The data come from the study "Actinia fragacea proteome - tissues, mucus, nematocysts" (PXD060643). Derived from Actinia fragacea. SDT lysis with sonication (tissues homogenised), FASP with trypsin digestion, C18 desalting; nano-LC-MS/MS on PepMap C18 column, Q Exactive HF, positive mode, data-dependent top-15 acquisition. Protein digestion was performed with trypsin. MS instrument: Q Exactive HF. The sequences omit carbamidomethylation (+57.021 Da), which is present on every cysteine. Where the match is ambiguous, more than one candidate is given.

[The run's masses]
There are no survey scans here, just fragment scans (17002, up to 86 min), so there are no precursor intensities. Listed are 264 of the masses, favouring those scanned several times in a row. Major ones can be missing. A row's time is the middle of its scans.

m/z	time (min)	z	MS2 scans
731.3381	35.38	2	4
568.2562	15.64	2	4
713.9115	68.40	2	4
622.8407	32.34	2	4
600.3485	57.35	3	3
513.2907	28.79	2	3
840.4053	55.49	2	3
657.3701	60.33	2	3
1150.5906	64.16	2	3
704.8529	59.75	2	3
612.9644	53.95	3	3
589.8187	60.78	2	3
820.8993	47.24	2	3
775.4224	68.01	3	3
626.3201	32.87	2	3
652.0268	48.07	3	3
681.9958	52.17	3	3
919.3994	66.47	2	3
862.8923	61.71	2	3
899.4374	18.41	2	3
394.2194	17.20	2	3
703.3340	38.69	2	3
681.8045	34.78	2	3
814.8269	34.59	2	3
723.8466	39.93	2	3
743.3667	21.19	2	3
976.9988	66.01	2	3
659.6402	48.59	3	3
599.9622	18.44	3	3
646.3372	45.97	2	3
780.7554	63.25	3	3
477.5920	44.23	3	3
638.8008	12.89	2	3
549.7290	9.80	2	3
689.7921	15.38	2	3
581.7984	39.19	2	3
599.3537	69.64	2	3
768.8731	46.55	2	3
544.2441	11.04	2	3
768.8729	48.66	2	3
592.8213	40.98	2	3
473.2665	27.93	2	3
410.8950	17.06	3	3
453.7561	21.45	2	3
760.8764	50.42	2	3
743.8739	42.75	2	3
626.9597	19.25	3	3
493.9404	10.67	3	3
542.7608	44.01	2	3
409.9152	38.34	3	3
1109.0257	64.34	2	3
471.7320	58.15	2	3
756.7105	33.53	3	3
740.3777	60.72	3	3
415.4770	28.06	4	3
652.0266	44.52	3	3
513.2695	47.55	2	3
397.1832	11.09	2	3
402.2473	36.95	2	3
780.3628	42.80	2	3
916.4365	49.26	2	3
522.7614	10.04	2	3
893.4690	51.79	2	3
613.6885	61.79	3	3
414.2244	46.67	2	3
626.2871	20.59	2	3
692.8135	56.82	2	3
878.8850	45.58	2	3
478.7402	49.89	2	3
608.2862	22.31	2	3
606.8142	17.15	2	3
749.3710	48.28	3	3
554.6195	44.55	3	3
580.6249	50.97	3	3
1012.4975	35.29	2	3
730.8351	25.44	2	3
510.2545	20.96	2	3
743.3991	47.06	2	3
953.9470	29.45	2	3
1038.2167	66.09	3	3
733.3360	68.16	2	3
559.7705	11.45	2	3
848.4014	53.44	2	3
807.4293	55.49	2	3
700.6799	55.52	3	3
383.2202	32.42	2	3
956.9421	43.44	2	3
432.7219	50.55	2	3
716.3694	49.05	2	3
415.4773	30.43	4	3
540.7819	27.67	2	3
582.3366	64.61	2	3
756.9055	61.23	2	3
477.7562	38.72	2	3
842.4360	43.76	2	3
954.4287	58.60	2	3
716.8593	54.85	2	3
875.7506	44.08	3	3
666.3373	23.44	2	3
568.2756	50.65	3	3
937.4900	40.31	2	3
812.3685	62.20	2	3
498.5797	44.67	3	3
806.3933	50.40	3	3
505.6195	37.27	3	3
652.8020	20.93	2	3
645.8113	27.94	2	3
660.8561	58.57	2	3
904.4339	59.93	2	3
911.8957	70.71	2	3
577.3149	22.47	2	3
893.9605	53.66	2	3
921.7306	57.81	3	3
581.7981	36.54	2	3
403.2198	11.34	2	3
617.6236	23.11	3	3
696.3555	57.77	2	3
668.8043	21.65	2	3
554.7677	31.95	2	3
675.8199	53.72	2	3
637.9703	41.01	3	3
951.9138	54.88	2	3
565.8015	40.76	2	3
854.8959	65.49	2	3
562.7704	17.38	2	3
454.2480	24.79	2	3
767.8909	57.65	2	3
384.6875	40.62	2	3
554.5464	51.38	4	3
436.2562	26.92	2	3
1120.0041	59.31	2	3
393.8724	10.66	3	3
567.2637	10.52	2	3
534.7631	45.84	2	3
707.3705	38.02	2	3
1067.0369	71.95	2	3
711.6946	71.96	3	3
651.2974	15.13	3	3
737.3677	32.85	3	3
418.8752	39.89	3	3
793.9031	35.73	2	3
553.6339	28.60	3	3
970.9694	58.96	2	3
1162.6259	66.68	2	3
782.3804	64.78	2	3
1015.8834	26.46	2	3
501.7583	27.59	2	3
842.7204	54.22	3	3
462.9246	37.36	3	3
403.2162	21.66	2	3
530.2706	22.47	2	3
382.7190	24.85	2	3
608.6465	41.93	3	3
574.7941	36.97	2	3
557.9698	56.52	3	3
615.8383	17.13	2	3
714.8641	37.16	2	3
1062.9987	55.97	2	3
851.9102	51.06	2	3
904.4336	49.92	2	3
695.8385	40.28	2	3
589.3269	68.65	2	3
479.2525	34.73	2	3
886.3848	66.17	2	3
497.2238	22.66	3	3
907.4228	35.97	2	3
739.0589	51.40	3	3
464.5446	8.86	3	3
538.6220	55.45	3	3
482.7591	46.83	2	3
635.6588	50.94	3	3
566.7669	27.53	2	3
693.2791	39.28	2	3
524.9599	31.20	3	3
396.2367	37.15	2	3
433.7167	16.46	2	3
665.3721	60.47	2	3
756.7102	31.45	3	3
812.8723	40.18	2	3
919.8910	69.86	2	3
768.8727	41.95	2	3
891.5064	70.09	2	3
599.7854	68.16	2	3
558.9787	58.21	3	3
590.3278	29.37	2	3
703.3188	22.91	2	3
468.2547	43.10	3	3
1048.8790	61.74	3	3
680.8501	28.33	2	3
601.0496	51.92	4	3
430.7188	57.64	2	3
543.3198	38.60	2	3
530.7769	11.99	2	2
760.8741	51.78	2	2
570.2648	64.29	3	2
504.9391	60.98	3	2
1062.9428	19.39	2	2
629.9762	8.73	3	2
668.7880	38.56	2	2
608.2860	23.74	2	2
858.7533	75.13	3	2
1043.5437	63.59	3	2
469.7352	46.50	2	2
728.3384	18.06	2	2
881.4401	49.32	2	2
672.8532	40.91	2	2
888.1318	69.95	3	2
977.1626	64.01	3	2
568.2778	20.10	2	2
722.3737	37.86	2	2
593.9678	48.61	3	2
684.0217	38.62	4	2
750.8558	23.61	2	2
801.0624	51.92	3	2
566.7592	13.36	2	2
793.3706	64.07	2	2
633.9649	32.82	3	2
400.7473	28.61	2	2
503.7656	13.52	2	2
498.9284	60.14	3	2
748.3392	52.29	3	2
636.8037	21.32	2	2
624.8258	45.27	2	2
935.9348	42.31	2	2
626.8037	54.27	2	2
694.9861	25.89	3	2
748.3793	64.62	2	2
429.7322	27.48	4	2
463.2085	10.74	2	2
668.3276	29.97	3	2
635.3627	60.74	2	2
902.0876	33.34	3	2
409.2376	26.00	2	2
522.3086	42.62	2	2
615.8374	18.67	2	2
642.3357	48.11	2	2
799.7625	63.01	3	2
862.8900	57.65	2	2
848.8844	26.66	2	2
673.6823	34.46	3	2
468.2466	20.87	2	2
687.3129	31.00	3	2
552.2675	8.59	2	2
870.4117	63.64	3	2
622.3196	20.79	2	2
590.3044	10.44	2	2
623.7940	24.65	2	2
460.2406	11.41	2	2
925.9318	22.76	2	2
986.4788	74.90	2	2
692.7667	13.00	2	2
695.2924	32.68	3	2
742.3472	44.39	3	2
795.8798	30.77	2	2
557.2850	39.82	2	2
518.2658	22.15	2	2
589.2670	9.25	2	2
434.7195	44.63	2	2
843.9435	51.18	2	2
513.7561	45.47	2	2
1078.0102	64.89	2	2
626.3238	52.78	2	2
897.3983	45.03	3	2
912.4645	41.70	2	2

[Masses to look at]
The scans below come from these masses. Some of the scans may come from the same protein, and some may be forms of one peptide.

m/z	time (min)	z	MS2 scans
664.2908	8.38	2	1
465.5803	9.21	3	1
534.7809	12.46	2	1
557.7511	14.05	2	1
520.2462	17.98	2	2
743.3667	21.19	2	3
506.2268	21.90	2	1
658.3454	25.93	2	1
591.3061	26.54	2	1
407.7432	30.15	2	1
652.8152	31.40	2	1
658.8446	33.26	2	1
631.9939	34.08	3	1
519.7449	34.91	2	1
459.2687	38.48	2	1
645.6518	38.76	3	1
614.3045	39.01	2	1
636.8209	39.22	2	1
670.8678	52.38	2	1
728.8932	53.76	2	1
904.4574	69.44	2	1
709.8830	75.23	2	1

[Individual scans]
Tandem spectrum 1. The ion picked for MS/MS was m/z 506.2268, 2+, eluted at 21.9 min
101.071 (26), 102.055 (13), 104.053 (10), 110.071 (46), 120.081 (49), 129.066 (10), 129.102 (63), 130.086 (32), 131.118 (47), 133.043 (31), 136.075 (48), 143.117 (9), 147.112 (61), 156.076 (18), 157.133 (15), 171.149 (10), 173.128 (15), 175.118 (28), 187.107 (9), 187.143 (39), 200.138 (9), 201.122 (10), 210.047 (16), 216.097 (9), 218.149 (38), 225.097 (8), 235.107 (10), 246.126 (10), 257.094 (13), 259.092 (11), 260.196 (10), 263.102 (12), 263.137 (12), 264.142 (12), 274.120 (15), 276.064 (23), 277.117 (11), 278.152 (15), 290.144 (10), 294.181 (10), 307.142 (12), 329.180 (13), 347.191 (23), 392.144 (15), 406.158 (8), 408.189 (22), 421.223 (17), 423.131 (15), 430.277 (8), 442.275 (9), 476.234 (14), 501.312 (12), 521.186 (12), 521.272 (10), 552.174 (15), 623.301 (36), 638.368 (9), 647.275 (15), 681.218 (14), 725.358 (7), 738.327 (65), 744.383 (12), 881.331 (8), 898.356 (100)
Identified fragments:
imm E	102.055
imm F	120.081
y1-H2O	129.102
y1-NH3	130.086
imm C(cam)	133.043
y1	147.112
y2-H2O	200.138
y2-NH3	201.122
y2	218.149
a2	246.126
b2	274.120
y3-H2O	329.180
y3	347.191
int. DFE	392.144
int. FEE	406.158
int. CDF	423.131
y4	476.234
int. DFEE	521.186
int. CDFE	552.174
y5	623.301
y6	738.327
y7-NH3	881.331
y7	898.356
Sequence: ICDFEEAK
How sure: near certain
Protein: Serine/threonine-protein phosphatase (LOC116299393, A0A6P8ID42, Actinia tenebrosa)

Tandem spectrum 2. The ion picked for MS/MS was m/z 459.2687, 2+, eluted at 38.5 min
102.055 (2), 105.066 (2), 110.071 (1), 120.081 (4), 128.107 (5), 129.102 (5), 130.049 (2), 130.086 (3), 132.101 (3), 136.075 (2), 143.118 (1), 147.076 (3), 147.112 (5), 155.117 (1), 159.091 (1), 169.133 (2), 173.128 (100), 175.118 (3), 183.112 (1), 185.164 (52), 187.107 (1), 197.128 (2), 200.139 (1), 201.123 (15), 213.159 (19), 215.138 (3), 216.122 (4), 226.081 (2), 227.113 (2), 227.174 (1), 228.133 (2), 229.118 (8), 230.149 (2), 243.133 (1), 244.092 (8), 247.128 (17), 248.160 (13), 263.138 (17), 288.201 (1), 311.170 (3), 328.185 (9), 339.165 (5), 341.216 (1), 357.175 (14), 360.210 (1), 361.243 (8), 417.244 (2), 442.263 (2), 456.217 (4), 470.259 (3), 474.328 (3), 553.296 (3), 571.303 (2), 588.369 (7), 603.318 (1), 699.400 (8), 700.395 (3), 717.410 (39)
Identified fragments:
imm E	102.055
y1-H2O	129.102
y1-NH3	130.086
y1	147.112
a2	173.128
b2-H2O	183.112
int. LT-H2O	197.128
int. NL-CO	200.139
b2	201.123
int. LT	215.138
int. EN-H2O	226.081
int. LL	227.174
int. NL	228.133
y2-H2O	230.149
int. IE	243.133
int. EN	244.092
y2	248.160
int. IEN-H2O	339.165
int. NLL	341.216
int. IEN	357.175
y3	361.243
int. NLLT	442.263
int. IENL	470.259
y4	474.328
y5	588.369
y6-H2O	699.400
y6	717.410
Sequence: SIENLLTK
How sure: near certain
Protein: Beta-hexosaminidase (LOC116287940, A0A6P8HD84, Actinia tenebrosa)

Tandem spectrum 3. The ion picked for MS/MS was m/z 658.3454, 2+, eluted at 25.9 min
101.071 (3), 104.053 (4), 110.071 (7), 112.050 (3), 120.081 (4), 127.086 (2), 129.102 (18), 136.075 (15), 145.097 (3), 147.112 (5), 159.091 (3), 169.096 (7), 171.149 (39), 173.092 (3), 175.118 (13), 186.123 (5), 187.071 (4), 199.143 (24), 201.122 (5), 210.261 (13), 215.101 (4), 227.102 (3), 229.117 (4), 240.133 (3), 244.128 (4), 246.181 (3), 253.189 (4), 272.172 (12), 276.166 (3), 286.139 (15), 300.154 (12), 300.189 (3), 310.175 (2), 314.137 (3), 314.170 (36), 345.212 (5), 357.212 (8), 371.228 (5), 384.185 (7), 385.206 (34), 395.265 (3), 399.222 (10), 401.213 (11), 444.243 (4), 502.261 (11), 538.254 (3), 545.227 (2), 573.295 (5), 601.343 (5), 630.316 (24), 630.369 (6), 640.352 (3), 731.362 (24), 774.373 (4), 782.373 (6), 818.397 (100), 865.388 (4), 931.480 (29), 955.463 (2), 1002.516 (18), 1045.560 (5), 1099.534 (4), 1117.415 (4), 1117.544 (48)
Identified fragments:
int. AT-CO	145.097
a2	171.149
int. AT	173.092
y1	175.118
int. DA	187.071
b2	199.143
int. IS	201.122
int. VD	215.101
int. PE	227.102
int. VDA	286.139
int. DAI	300.154
b3	314.170
a4	357.212
y3-NH3	384.185
b4	385.206
int. VDAI	399.222
y3	401.213
y4	502.261
y5	573.295
y6	630.316
y7	731.362
y8	818.397
y9	931.480
y10	1002.516
y11-H2O	1099.534
y11	1117.544
Sequence: VVDAISTGATPER
How sure: near certain
Protein: Uncharacterized protein LOC116288302 (LOC116288302, A0A6P8HED8, Actinia tenebrosa)

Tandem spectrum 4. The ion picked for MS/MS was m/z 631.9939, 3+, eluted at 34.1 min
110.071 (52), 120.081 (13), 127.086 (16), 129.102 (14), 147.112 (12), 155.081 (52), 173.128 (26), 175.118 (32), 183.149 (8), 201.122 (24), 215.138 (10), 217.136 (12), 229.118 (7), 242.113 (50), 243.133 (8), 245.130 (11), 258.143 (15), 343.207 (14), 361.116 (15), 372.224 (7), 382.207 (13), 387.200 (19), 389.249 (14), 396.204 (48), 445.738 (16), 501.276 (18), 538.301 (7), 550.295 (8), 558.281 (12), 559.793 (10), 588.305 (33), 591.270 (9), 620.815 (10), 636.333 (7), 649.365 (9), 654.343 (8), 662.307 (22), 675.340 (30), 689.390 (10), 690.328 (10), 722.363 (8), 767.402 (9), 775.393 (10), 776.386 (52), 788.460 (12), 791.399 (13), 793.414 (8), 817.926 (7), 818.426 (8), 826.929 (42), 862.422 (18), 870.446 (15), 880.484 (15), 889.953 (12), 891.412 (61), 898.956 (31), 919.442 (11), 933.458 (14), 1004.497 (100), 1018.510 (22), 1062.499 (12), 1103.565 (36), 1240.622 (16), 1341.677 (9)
Identified fragments:
imm H	110.071
a2	127.086
b2	155.081
y1	175.118
int. LD-CO	201.122
int. LT	215.138
int. LD	229.118
b3	242.113
y3	343.207
b8-H2O^2+	387.200
b8^2+	396.204
b9^2+	445.738
y5	501.276
int. PLTTH	550.295
b11^2+	559.793
y6	588.305
y12^2+	620.815
b7-H2O	636.333
int. PLTTHV	649.365
b7	654.343
y7	675.340
y8	776.386
b8	791.399
y16-H2O^2+	817.926
y16-H2O^2+ isotope	818.426
y16^2+	826.929
y17^2+	870.446
y18-H2O^2+	889.953
y9	891.412
y18^2+	898.956
y10	1004.497
y11	1103.565
y12	1240.622
y13	1341.677
Sequence: PGSPLTTHVLDTSSGTPAR
How sure: near certain
Protein: hydroxyisourate hydrolase (LOC116300288, A0A6P8I8T9, Actinia tenebrosa)

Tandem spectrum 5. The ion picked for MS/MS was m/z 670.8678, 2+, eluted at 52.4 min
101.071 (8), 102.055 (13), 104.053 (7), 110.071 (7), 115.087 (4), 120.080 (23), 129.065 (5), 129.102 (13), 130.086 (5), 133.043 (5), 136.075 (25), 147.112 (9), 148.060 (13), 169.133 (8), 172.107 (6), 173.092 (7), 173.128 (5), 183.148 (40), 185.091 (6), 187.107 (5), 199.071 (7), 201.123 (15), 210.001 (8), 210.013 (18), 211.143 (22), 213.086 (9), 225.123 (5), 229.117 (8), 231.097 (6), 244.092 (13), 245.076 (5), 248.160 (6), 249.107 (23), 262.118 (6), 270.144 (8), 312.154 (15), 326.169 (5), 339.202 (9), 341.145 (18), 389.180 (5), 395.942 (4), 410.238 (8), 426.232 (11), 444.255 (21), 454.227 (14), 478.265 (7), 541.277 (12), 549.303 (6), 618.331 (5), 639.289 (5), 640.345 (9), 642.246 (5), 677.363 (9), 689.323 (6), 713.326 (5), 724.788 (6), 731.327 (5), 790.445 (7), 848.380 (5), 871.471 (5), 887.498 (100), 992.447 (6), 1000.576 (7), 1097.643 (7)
Identified fragments:
a2	101.071
imm M	104.053
b2	129.065
y1-H2O	129.102
y1-NH3	130.086
y1	147.112
b3	244.092
y2	248.160
int. DPL	326.169
int. PLQ	339.202
b4	341.145
int. PLQA	410.238
a5	426.232
y8^2+	444.255
b5	454.227
y4	478.265
int. PLQAM	541.277
y5	549.303
int. PLQAMV	640.345
y6	677.363
y7	790.445
y8	887.498
y9	1000.576
y10	1097.643
Sequence: AGDPLPLQAMVTK
How sure: near certain
Protein: Ankyrin repeat and SAM domain-containing protein 1A-like (LOC116286376, A0A6P8H7P4, Actinia tenebrosa)

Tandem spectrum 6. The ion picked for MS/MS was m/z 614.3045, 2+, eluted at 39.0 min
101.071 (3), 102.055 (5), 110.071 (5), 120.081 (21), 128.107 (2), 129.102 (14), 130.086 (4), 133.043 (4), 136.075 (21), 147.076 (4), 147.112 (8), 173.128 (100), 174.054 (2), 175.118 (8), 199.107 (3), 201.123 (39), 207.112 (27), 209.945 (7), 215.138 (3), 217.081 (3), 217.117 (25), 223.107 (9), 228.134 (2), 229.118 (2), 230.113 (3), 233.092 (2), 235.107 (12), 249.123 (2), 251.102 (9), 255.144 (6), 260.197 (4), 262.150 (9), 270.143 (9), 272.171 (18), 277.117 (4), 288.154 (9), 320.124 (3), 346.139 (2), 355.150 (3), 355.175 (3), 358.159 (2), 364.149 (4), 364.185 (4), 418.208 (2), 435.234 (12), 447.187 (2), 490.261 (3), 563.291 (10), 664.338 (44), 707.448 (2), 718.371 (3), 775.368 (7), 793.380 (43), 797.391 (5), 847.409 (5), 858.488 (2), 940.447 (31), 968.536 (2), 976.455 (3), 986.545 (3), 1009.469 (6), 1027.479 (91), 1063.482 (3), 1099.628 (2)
Identified fragments:
imm Q	101.071
imm E	102.055
imm F	120.081
imm Y	136.075
a2	173.128
y1	175.118
b2	201.123
int. SF-CO	207.112
int. TQ	230.113
int. SF	235.107
int. FE-CO	249.123
y2-NH3	255.144
b3-H2O	270.143
y2	272.171
int. FE	277.117
b3	288.154
int. SFE-H2O	346.139
int. SFE	364.149
y3-NH3	418.208
y3	435.234
y4	563.291
y5	664.338
y7	940.447
y8-H2O	1009.469
y8	1027.479
Sequence: SLSFETQYPR
How sure: near certain
Protein: Tropomodulin-1-like (LOC116299878, A0A6P8IEN3, Actinia tenebrosa)

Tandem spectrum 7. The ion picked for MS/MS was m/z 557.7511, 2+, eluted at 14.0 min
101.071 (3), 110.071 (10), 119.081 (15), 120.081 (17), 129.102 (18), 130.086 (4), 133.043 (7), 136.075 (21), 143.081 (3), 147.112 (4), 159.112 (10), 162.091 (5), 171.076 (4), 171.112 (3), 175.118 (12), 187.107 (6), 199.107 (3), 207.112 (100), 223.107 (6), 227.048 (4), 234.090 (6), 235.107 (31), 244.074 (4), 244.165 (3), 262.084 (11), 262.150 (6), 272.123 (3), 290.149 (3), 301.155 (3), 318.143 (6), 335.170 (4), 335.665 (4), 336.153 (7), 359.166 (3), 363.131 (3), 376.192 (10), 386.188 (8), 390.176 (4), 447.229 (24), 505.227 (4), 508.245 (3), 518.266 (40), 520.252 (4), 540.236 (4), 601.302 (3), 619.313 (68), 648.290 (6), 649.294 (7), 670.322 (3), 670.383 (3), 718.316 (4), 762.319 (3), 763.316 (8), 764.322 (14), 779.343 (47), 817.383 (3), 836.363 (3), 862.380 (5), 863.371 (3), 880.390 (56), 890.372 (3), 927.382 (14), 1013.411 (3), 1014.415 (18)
Identified fragments:
imm F	120.081
imm C(cam)	133.043
int. AA	143.081
y1	175.118
a2	207.112
int. TC-CO	234.090
b2	235.107
int. TC-H2O	244.074
int. TC	262.084
y2	262.150
y6-H2O^2+	301.155
b3-H2O	318.143
b3	336.153
y3-NH3	359.166
int. TCT	363.131
y3	376.192
y7^2+	390.176
y4	447.229
y9-H2O^2+	505.227
y5	518.266
y6-H2O	601.302
y6	619.313
y7-NH3	762.319
y7	779.343
y8-H2O	862.380
y8-NH3	863.371
y8	880.390
Sequence: SFTCTAANSR
How sure: near certain
Protein: Uncharacterized protein LOC116291831 (LOC116291831, A0A6P8HGE9, Actinia tenebrosa)

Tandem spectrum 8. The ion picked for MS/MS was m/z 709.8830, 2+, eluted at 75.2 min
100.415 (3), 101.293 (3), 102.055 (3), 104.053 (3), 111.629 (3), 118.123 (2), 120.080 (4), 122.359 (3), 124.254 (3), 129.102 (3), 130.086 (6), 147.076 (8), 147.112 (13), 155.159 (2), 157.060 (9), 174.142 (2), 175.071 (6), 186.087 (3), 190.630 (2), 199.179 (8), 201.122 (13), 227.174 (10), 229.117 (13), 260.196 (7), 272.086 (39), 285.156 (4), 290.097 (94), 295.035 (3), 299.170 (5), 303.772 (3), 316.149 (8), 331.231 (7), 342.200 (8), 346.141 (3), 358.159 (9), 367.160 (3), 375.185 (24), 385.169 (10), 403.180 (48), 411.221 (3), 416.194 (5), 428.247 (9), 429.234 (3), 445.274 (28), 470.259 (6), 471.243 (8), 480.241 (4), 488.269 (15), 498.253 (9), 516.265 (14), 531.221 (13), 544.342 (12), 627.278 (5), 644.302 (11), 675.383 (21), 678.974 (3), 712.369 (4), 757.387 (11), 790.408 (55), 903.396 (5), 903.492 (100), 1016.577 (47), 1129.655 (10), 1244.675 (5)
Identified fragments:
imm M	104.053
y1-H2O	129.102
y1-NH3	130.086
a2	147.076
y1	147.112
b2-H2O	157.060
b2	175.071
int. NA	186.087
int. LL-CO	199.179
int. DL-CO	201.122
int. LL	227.174
int. DL	229.117
y2	260.196
b3-H2O	272.086
int. VNA	285.156
b3	290.097
int. NAI	299.170
int. SDL	316.149
y3	331.231
int. DLL	342.200
int. DMV	346.141
a4	375.185
b4-H2O	385.169
b4	403.180
int. MVNA	416.194
y4-NH3	428.247
int. SDLL	429.234
y4	445.274
a5	488.269
b5-H2O	498.253
b5	516.265
y5	544.342
y6	675.383
y7	790.408
y8	903.492
y9	1016.577
y10	1129.655
y11	1244.675
Sequence: SSDLLLDMVNAIK
How sure: near certain
Protein: Tropomodulin-1-like (LOC116299878, A0A6P8IEN3, Actinia tenebrosa)

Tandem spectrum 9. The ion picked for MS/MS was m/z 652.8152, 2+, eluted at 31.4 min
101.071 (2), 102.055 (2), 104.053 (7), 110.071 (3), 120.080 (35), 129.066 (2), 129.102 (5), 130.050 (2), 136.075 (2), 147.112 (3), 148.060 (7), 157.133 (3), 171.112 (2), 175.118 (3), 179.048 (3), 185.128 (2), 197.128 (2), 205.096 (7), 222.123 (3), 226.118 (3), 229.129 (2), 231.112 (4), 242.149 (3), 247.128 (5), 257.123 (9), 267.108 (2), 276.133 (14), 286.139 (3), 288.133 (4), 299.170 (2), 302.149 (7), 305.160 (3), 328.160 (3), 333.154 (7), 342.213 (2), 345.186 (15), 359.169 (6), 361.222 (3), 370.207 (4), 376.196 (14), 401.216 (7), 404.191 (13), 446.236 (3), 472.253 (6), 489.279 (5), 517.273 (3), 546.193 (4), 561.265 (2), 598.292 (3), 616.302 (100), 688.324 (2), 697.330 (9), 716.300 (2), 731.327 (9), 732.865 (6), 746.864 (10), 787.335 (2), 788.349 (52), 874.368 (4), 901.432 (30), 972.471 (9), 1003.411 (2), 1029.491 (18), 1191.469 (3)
Identified fragments:
a2	101.071
imm F	120.080
b2	129.066
int. AL-CO	157.133
int. LG	171.112
y1	175.118
int. AL	185.128
int. FG	205.096
int. GAL	242.149
b3	276.133
int. LGD	286.139
int. GALG	299.170
a4	305.160
y3-NH3	328.160
b4	333.154
y3	345.186
a5	376.196
b5	404.191
y4	446.236
a6	489.279
b6	517.273
y6-H2O	598.292
y6	616.302
y7	731.327
y8	788.349
y9	901.432
y10	972.471
y11	1029.491
Sequence: GAFGALGDP(+15.99)GTP(+15.99)GR
How sure: likely
Protein: Collagen alpha-1(I) chain-like isoform X1 (LOC116299574, A0A6P8IAA5, Actinia tenebrosa), if the peptide is right

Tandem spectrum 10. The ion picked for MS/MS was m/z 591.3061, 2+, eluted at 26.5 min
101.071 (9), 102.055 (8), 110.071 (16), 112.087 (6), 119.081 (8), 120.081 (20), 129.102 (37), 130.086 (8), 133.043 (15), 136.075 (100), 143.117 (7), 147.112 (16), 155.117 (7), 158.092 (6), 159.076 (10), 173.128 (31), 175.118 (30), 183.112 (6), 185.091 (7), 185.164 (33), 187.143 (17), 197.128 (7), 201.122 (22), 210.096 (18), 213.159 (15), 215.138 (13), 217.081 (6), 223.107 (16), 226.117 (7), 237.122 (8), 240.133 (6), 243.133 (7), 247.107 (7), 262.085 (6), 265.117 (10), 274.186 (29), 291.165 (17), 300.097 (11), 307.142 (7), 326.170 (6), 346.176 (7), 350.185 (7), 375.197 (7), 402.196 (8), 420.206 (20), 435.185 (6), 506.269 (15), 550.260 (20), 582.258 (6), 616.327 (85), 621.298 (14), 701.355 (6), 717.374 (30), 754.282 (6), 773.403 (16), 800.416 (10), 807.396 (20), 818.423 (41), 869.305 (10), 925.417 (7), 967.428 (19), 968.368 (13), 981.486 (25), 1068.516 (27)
Identified fragments:
imm E	102.055
y1-H2O	129.102
y1-NH3	130.086
imm Y	136.075
y1	147.112
a2	173.128
b2-H2O	183.112
int. PV	197.128
b2	201.122
int. YT-CO	237.122
int. YT-H2O	247.107
int. YT	265.117
y3	291.165
int. PVE	326.170
b3-H2O	346.176
y7-H2O^2+	350.185
y4-H2O	402.196
y4	420.206
y6	616.327
y7	717.374
y8-H2O	800.416
y8	818.423
y9	981.486
y10	1068.516
Sequence: LSYTTPVEGSK
How sure: near certain
Protein: Ataxin-2 homolog isoform X1 (LOC116288778, A0A6P8H899, Actinia tenebrosa)

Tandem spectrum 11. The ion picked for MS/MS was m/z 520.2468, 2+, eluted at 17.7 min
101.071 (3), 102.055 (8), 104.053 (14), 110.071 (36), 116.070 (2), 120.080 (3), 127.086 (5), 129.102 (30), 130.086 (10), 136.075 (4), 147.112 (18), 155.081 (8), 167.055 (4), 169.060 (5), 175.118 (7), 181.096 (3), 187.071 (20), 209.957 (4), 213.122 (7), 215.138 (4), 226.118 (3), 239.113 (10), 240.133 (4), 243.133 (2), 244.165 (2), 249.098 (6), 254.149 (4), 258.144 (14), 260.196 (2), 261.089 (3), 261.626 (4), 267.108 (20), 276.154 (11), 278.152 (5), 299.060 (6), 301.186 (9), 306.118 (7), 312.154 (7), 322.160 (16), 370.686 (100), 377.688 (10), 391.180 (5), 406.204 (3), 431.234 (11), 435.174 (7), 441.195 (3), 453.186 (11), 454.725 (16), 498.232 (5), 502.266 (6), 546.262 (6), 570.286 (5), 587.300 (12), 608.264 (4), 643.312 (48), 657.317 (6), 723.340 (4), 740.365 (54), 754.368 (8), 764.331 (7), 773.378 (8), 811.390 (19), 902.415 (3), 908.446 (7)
Identified fragments:
imm E	102.055
imm H	110.071
y1-H2O	129.102
y1-NH3	130.086
y1	147.112
a2	239.113
b2-H2O	249.098
y2-H2O	258.144
b2	267.108
y2	276.154
int. PVD	312.154
y3	391.180
b3-H2O	435.174
int. PVDE	441.195
b3	453.186
int. WPVD	498.232
y5	587.300
b6	764.331
y6	773.378
y7	902.415
Sequence: HEWPVDEK
How sure: near certain
Protein: Beta-hexosaminidase (LOC116287940, A0A6P8HD84, Actinia tenebrosa)
Probably mixed in: EGIPPDQQR/2 at m/z 520.26, with y1 175.118, b2 187.071, y3 431.234, y4 546.262, y5 643.312, y6 740.365

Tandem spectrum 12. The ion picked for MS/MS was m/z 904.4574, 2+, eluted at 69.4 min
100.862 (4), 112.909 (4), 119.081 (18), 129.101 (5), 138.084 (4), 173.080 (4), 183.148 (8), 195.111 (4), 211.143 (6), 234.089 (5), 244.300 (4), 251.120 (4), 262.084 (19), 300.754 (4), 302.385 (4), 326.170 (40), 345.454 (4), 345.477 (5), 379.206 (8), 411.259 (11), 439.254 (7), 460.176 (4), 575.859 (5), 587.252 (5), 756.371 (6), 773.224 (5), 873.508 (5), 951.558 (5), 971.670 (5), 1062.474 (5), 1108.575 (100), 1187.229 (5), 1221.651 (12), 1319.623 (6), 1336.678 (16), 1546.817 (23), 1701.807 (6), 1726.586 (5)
Identified fragments:
int. PL-CO	183.148
int. PL	211.143
a2	234.089
b2	262.084
int. PLD	326.170
y3	379.206
int. PLDI	439.254
b5	587.252
y9	1108.575
y10	1221.651
y11	1336.678
y13	1546.817
Sequence: TCPLDIPQYELVGFR
How sure: very likely
Protein: Ankyrin repeat and SAM domain-containing protein 1A-like (LOC116286376, A0A6P8H7P4, Actinia tenebrosa)

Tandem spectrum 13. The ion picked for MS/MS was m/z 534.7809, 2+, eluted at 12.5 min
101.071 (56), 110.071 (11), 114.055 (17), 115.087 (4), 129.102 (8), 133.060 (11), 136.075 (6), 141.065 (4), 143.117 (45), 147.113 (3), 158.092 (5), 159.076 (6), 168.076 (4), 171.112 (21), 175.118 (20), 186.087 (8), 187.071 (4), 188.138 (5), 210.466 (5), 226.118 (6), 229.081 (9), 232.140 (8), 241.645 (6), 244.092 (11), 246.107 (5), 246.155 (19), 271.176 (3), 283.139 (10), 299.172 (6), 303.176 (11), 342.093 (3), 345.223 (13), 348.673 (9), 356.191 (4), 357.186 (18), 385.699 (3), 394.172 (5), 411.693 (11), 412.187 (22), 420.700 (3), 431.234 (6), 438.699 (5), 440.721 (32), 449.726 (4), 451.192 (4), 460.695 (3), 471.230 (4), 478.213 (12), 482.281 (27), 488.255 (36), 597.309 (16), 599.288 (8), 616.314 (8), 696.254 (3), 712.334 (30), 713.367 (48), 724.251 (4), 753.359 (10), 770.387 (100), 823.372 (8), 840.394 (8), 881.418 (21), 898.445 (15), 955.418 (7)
Identified fragments:
imm Q	101.071
a2	143.117
y1-NH3	158.092
b2	171.112
y1	175.118
int. QG	186.087
int. PQ	226.118
y2	232.140
a3	271.176
int. QGP	283.139
b3	299.172
y3	303.176
y7-NH3^2+	348.673
b4	356.191
y7^2+	357.186
y8^2+	385.699
y4	431.234
y9^2+	449.726
y5-NH3	471.230
y5	488.255
y6-NH3	599.288
y6	616.314
y7	713.367
y8-NH3	753.359
y8	770.387
y9-NH3	881.418
y9	898.445
Sequence: GLQGPQGQAGR
How sure: near certain
Protein: Collagen alpha-1(I) chain-like isoform X1 (LOC116299574, A0A6P8IAA5, Actinia tenebrosa)

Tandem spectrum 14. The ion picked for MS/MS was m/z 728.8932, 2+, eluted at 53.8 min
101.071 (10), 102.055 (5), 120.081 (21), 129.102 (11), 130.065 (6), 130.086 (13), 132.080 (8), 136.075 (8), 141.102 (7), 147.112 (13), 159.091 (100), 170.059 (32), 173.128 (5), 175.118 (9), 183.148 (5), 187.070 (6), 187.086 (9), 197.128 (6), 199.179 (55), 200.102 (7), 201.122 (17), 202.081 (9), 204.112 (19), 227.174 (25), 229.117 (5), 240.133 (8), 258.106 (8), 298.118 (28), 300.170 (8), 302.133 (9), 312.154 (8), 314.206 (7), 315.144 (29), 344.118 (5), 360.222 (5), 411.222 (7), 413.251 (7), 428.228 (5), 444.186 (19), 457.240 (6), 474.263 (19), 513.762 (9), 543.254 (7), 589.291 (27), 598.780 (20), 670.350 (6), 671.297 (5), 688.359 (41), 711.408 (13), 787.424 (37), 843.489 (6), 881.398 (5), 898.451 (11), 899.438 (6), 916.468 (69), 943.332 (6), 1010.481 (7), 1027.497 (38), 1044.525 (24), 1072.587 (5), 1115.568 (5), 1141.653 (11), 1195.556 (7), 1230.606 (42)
Identified fragments:
imm Q	101.071
imm E	102.055
y1-H2O	129.102
y1-NH3	130.086
y1	147.112
imm W	159.091
a2	199.179
int. EV-CO	201.122
b2	227.174
int. EV	229.117
int. QE	258.106
int. IW	300.170
int. WQ	315.144
int. DNN	344.118
y3	360.222
b3	413.251
int. IWQ	428.228
int. WQE	444.186
y4-NH3	457.240
y4	474.263
y9-H2O^2+	513.762
int. WQEV	543.254
y5	589.291
b5	670.350
y6	688.359
y7	787.424
y8-H2O	898.451
y8-NH3	899.438
y8	916.468
y9-NH3	1027.497
y9	1044.525
y10	1230.606
Sequence: IIWQEVVDNNVK
How sure: near certain
Protein: Beta-hexosaminidase (LOC116287940, A0A6P8HD84, Actinia tenebrosa)

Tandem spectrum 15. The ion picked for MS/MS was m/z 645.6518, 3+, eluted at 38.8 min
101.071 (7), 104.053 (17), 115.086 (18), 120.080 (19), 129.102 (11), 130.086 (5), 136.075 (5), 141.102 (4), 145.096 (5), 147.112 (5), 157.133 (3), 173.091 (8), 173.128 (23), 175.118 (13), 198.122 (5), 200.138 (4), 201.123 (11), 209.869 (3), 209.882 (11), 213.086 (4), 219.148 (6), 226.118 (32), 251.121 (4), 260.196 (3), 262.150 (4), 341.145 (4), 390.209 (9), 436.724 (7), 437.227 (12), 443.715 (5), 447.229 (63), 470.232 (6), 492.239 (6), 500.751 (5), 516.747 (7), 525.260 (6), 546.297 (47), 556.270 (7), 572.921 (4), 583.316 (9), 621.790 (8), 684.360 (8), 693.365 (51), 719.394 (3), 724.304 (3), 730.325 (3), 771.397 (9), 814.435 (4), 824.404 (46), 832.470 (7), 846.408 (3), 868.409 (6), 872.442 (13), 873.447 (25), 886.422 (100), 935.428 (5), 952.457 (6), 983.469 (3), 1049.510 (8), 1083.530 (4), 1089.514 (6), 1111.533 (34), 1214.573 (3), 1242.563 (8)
Identified fragments: none
Sequence: unknown

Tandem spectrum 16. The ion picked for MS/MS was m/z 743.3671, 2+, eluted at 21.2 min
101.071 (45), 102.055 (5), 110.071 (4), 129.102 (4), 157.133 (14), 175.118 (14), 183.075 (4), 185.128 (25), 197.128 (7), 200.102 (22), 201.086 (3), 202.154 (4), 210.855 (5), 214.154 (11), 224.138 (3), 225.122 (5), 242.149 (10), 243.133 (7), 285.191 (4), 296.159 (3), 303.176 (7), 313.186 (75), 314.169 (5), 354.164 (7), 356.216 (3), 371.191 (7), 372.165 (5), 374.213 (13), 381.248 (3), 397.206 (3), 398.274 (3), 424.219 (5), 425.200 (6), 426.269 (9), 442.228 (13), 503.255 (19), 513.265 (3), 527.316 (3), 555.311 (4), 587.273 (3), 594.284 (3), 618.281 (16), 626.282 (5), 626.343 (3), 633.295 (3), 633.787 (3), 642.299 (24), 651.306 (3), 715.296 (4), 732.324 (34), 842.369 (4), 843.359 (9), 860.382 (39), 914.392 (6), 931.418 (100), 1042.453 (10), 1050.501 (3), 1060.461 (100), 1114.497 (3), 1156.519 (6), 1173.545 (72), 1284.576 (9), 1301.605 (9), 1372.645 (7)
Identified fragments: none
Sequence: unknown

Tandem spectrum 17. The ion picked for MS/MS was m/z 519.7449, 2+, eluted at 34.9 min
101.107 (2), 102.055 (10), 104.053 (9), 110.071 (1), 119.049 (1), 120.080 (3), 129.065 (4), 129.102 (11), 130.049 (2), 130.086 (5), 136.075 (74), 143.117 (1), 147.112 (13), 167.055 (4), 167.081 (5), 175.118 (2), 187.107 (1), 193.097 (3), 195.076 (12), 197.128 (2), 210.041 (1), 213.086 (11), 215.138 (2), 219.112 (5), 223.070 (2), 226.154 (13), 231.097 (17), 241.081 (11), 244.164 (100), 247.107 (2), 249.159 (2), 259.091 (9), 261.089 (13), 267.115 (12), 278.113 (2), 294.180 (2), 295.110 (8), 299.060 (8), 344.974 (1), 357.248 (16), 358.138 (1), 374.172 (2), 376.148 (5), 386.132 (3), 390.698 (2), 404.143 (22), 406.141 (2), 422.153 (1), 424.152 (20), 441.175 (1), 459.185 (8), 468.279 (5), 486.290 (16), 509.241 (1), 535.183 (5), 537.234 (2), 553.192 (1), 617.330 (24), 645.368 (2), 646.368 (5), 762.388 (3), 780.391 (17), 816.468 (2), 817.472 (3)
Identified fragments: none
Sequence: no peptide assigned

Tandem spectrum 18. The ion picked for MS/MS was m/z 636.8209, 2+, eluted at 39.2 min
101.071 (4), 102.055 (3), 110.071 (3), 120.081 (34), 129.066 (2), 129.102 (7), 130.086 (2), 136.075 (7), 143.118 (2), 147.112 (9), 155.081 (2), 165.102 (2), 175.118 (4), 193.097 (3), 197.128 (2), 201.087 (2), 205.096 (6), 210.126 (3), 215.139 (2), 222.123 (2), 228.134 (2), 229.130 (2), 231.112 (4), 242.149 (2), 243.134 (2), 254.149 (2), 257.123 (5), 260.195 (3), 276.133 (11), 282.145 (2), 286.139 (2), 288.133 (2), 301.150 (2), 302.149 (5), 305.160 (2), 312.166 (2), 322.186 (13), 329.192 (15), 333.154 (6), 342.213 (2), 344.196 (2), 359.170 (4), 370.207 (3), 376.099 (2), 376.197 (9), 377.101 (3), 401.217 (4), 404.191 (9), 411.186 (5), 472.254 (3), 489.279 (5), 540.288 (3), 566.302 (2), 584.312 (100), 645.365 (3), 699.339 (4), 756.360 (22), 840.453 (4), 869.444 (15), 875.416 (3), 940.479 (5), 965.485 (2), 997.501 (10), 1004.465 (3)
Identified fragments:
a2	101.071
imm F	120.081
b2	129.066
int. PG	155.081
y1	175.118
int. FG	205.096
int. GAL	242.149
b3	276.133
int. LGD	286.139
a4	305.160
y3-NH3	312.166
y3	329.192
b4	333.154
a5	376.197
b5	404.191
y6-H2O	566.302
y6	584.312
y7	699.339
y8	756.360
y9	869.444
y10	940.479
y11	997.501
Sequence: GAFGALGDPGTPGR
How sure: near certain
Protein: Collagen alpha-1(I) chain-like isoform X1 (LOC116299574, A0A6P8IAA5, Actinia tenebrosa)

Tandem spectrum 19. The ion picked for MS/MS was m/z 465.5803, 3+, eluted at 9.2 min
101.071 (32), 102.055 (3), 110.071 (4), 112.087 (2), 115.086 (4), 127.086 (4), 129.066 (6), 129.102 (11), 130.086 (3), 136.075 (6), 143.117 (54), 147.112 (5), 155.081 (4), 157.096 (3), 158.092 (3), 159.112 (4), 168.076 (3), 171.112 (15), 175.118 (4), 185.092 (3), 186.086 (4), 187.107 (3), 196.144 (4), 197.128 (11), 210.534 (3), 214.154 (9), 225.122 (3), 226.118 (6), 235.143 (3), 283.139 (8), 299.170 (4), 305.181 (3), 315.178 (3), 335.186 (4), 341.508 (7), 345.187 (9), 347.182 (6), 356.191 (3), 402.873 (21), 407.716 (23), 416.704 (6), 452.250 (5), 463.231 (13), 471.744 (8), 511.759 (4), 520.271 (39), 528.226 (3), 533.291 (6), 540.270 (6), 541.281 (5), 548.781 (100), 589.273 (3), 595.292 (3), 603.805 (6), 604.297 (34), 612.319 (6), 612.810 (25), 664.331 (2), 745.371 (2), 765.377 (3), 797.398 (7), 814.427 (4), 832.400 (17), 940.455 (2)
Relative to scan 13, this peptide measures about 326.17 Da heavier. The peaks in common include scan 13's b2, b3, b4 and y1. Shifted by that mass, divided by the ion's charge: that scan's y5 to 814.427 (y8 here), y7^2+ to 520.271 (y10^2+ here), y8^2+ to 548.781 (y11^2+ here), y9^2+ to 612.810 (y12^2+ here).
Identified fragments:
imm Q	101.071
imm R-NH3	112.087
int. GP-CO	127.086
int. AG	129.066
a2	143.117
int. GP	155.081
y1-NH3	158.092
b2	171.112
y1	175.118
int. QG	186.086
int. PQ	226.118
int. QGP	283.139
b3	299.170
y6^2+	315.178
y3	345.187
b4	356.191
y8^2+	407.716
y9-NH3^2+	463.231
y9^2+	471.744
y10-NH3^2+	511.759
y10^2+	520.271
y11-NH3^2+	540.270
y5-NH3	541.281
y11^2+	548.781
y12-NH3^2+	604.297
y6-NH3	612.319
y12^2+	612.810
y8-NH3	797.398
y8	814.427
Sequence: GLQGPQGQAGRP(+15.99)GR
How sure: likely
Protein: Collagen alpha-1(I) chain-like isoform X1 (LOC116299574, A0A6P8IAA5, Actinia tenebrosa), if the peptide is right

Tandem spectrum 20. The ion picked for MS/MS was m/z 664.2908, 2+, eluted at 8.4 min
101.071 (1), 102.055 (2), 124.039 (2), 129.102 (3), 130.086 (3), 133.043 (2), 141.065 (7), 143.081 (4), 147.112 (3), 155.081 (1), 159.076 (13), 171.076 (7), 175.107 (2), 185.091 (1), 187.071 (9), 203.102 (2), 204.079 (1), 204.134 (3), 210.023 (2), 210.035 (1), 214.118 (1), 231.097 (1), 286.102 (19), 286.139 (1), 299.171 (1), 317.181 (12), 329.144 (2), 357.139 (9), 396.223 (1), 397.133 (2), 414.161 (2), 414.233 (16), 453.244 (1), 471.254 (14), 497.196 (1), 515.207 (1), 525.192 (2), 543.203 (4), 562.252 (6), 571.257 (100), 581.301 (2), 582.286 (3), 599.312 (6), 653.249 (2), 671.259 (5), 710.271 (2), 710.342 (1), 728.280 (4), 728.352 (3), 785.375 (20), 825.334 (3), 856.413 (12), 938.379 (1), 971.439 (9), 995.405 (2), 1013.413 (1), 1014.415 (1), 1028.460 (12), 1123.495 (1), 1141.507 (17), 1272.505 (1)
Identified fragments:
imm Q	101.071
imm E	102.055
y1-H2O	129.102
y1-NH3	130.086
int. P(+15.99)G-CO	143.081
y1	147.112
int. GP	155.081
a2	159.076
int. P(+15.99)G	171.076
b2	187.071
y2	204.134
int. P(+15.99)GD	286.102
y3-H2O	299.171
y3	317.181
a4	329.144
b4	357.139
y4-H2O	396.223
int. P(+15.99)GDAG	414.161
y4	414.233
y5	471.254
a6	515.207
b6-H2O	525.192
b6	543.203
y12-H2O^2+	562.252
y12^2+	571.257
y6-NH3	582.286
y6	599.312
y7-H2O	710.342
y7	728.352
y8	785.375
y9	856.413
y10	971.439
y11	1028.460
y12-H2O	1123.495
y12	1141.507
Sequence: GEP(+15.99)GDAGEQGPP(+15.99)GK
How sure: very likely
Protein: Collagen alpha-1(I) chain-like isoform X1 (LOC116299574, A0A6P8IAA5, Actinia tenebrosa)

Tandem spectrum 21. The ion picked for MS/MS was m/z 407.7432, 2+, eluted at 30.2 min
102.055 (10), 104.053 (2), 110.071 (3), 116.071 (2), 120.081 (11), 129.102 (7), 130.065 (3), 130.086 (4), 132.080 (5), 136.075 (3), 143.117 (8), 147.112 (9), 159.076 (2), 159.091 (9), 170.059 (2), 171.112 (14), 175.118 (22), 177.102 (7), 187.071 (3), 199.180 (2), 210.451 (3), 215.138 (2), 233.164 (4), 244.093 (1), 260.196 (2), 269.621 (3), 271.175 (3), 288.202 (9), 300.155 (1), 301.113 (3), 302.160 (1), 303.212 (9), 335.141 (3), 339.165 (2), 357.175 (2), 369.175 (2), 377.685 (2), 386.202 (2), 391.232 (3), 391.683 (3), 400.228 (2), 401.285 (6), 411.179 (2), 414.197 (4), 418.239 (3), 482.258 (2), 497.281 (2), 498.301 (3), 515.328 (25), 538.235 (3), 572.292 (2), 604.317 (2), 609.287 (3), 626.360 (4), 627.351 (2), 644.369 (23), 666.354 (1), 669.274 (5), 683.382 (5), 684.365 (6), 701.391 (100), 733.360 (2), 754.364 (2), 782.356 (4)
Identified fragments:
imm E	102.055
a2	143.117
b2	171.112
y1	175.118
y2-NH3	271.175
y2	288.202
b3	300.155
int. ENI-H2O	339.165
int. ENI	357.175
a4	386.202
y3	401.285
b4	414.197
y4-NH3	498.301
y4	515.328
y5-H2O	626.360
y5	644.369
Sequence: VAENILR
How sure: very likely
Protein: Gamma-tubulin complex component (LOC116302536, A0A6P8IMX4, Actinia tenebrosa)

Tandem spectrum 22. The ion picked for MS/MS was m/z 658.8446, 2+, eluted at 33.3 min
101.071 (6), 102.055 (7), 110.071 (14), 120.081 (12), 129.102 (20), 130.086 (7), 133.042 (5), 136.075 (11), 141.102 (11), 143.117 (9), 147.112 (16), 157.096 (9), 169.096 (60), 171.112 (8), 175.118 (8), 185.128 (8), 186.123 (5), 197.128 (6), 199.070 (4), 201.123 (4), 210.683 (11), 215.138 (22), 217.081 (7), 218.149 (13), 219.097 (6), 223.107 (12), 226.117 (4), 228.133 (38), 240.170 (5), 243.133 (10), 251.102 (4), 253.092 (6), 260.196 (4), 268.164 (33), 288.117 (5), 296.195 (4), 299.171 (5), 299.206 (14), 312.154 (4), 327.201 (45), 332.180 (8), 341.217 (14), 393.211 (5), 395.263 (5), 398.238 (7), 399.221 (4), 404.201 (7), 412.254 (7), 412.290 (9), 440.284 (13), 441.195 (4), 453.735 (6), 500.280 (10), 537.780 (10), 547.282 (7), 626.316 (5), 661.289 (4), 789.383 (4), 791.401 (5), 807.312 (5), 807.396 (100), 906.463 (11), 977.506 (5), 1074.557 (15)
Identified fragments:
imm Q	101.071
a1	102.055
y1-H2O	129.102
y1-NH3	130.086
imm Y	136.075
y1	147.112
a2	215.138
b2	243.133
int. PAV	268.164
b4-H2O	393.211
y7^2+	404.201
y8^2+	453.735
y10^2+	537.780
y5	547.282
int. PYGQSQ	661.289
y7-H2O	789.383
y7	807.396
y8	906.463
y9	977.506
y10	1074.557
Sequence: EIPAVPYGQSQK
How sure: near certain
Protein: Uncharacterized protein LOC116288302 (LOC116288302, A0A6P8HED8, Actinia tenebrosa)

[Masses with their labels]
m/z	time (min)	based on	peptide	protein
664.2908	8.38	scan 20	GEP(+15.99)GDAGEQGPP(+15.99)GK	Collagen alpha-1(I) chain-like isoform X1 (A0A6P8IAA5)
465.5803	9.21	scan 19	GLQGPQGQAGRP(+15.99)GR (uncertain)	Collagen alpha-1(I) chain-like isoform X1 (A0A6P8IAA5), if the peptide is right
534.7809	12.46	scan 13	GLQGPQGQAGR	Collagen alpha-1(I) chain-like isoform X1 (A0A6P8IAA5)
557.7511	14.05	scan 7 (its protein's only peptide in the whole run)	SFTCTAANSR	Uncharacterized protein LOC116291831 (A0A6P8HGE9) (rests on one peptide)
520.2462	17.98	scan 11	HEWPVDEK	Beta-hexosaminidase (A0A6P8HD84)
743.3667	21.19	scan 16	unknown	-
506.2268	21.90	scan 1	ICDFEEAK	Serine/threonine-protein phosphatase (A0A6P8ID42)
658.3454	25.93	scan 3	VVDAISTGATPER	Uncharacterized protein LOC116288302 (A0A6P8HED8)
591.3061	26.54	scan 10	LSYTTPVEGSK	Ataxin-2 homolog isoform X1 (A0A6P8H899)
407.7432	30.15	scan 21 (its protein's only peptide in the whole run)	VAENILR	Gamma-tubulin complex component (A0A6P8IMX4) (rests on one peptide)
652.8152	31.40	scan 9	GAFGALGDP(+15.99)GTP(+15.99)GR (uncertain)	Collagen alpha-1(I) chain-like isoform X1 (A0A6P8IAA5), if the peptide is right
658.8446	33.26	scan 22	EIPAVPYGQSQK	Uncharacterized protein LOC116288302 (A0A6P8HED8)
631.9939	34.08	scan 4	PGSPLTTHVLDTSSGTPAR	hydroxyisourate hydrolase (A0A6P8I8T9)
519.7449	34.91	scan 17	unknown	-
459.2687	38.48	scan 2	SIENLLTK	Beta-hexosaminidase (A0A6P8HD84)
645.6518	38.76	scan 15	unknown	-
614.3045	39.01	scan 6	SLSFETQYPR	Tropomodulin-1-like (A0A6P8IEN3)
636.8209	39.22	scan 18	GAFGALGDPGTPGR	Collagen alpha-1(I) chain-like isoform X1 (A0A6P8IAA5)
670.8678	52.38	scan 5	AGDPLPLQAMVTK	Ankyrin repeat and SAM domain-containing protein 1A-like (A0A6P8H7P4)
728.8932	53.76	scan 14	IIWQEVVDNNVK	Beta-hexosaminidase (A0A6P8HD84)
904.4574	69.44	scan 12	TCPLDIPQYELVGFR	Ankyrin repeat and SAM domain-containing protein 1A-like (A0A6P8H7P4)
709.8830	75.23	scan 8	SSDLLLDMVNAIK	Tropomodulin-1-like (A0A6P8IEN3)

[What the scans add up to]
- Scans 2, 11 and 14: 3 peptides of Beta-hexosaminidase (LOC116287940, A0A6P8HD84, Actinia tenebrosa). These scans cover residues 287-294, 390-401 and 540-547 of its 547 residues.
- Scans 3 and 22: 2 peptides of Uncharacterized protein LOC116288302 (LOC116288302, A0A6P8HED8, Actinia tenebrosa). These scans cover residues 793-805 and 816-827 of its 1199 residues.
- Scans 5 and 12: 2 peptides of Ankyrin repeat and SAM domain-containing protein 1A-like (LOC116286376, A0A6P8H7P4, Actinia tenebrosa). These scans cover residues 473-485 and 604-618 of its 1450 residues.
- Scans 6 and 8: 2 peptides of Tropomodulin-1-like (LOC116299878, A0A6P8IEN3, Actinia tenebrosa). These scans cover residues 272-284 and 323-332 of its 389 residues.
- Scans 13, 18 and 20: 3 peptides of Collagen alpha-1(I) chain-like isoform X1 (LOC116299574, A0A6P8IAA5, Actinia tenebrosa). These scans cover residues 133-146, 379-389 and 532-545 of its 1659 residues. Scans 9 and 19 may belong here too.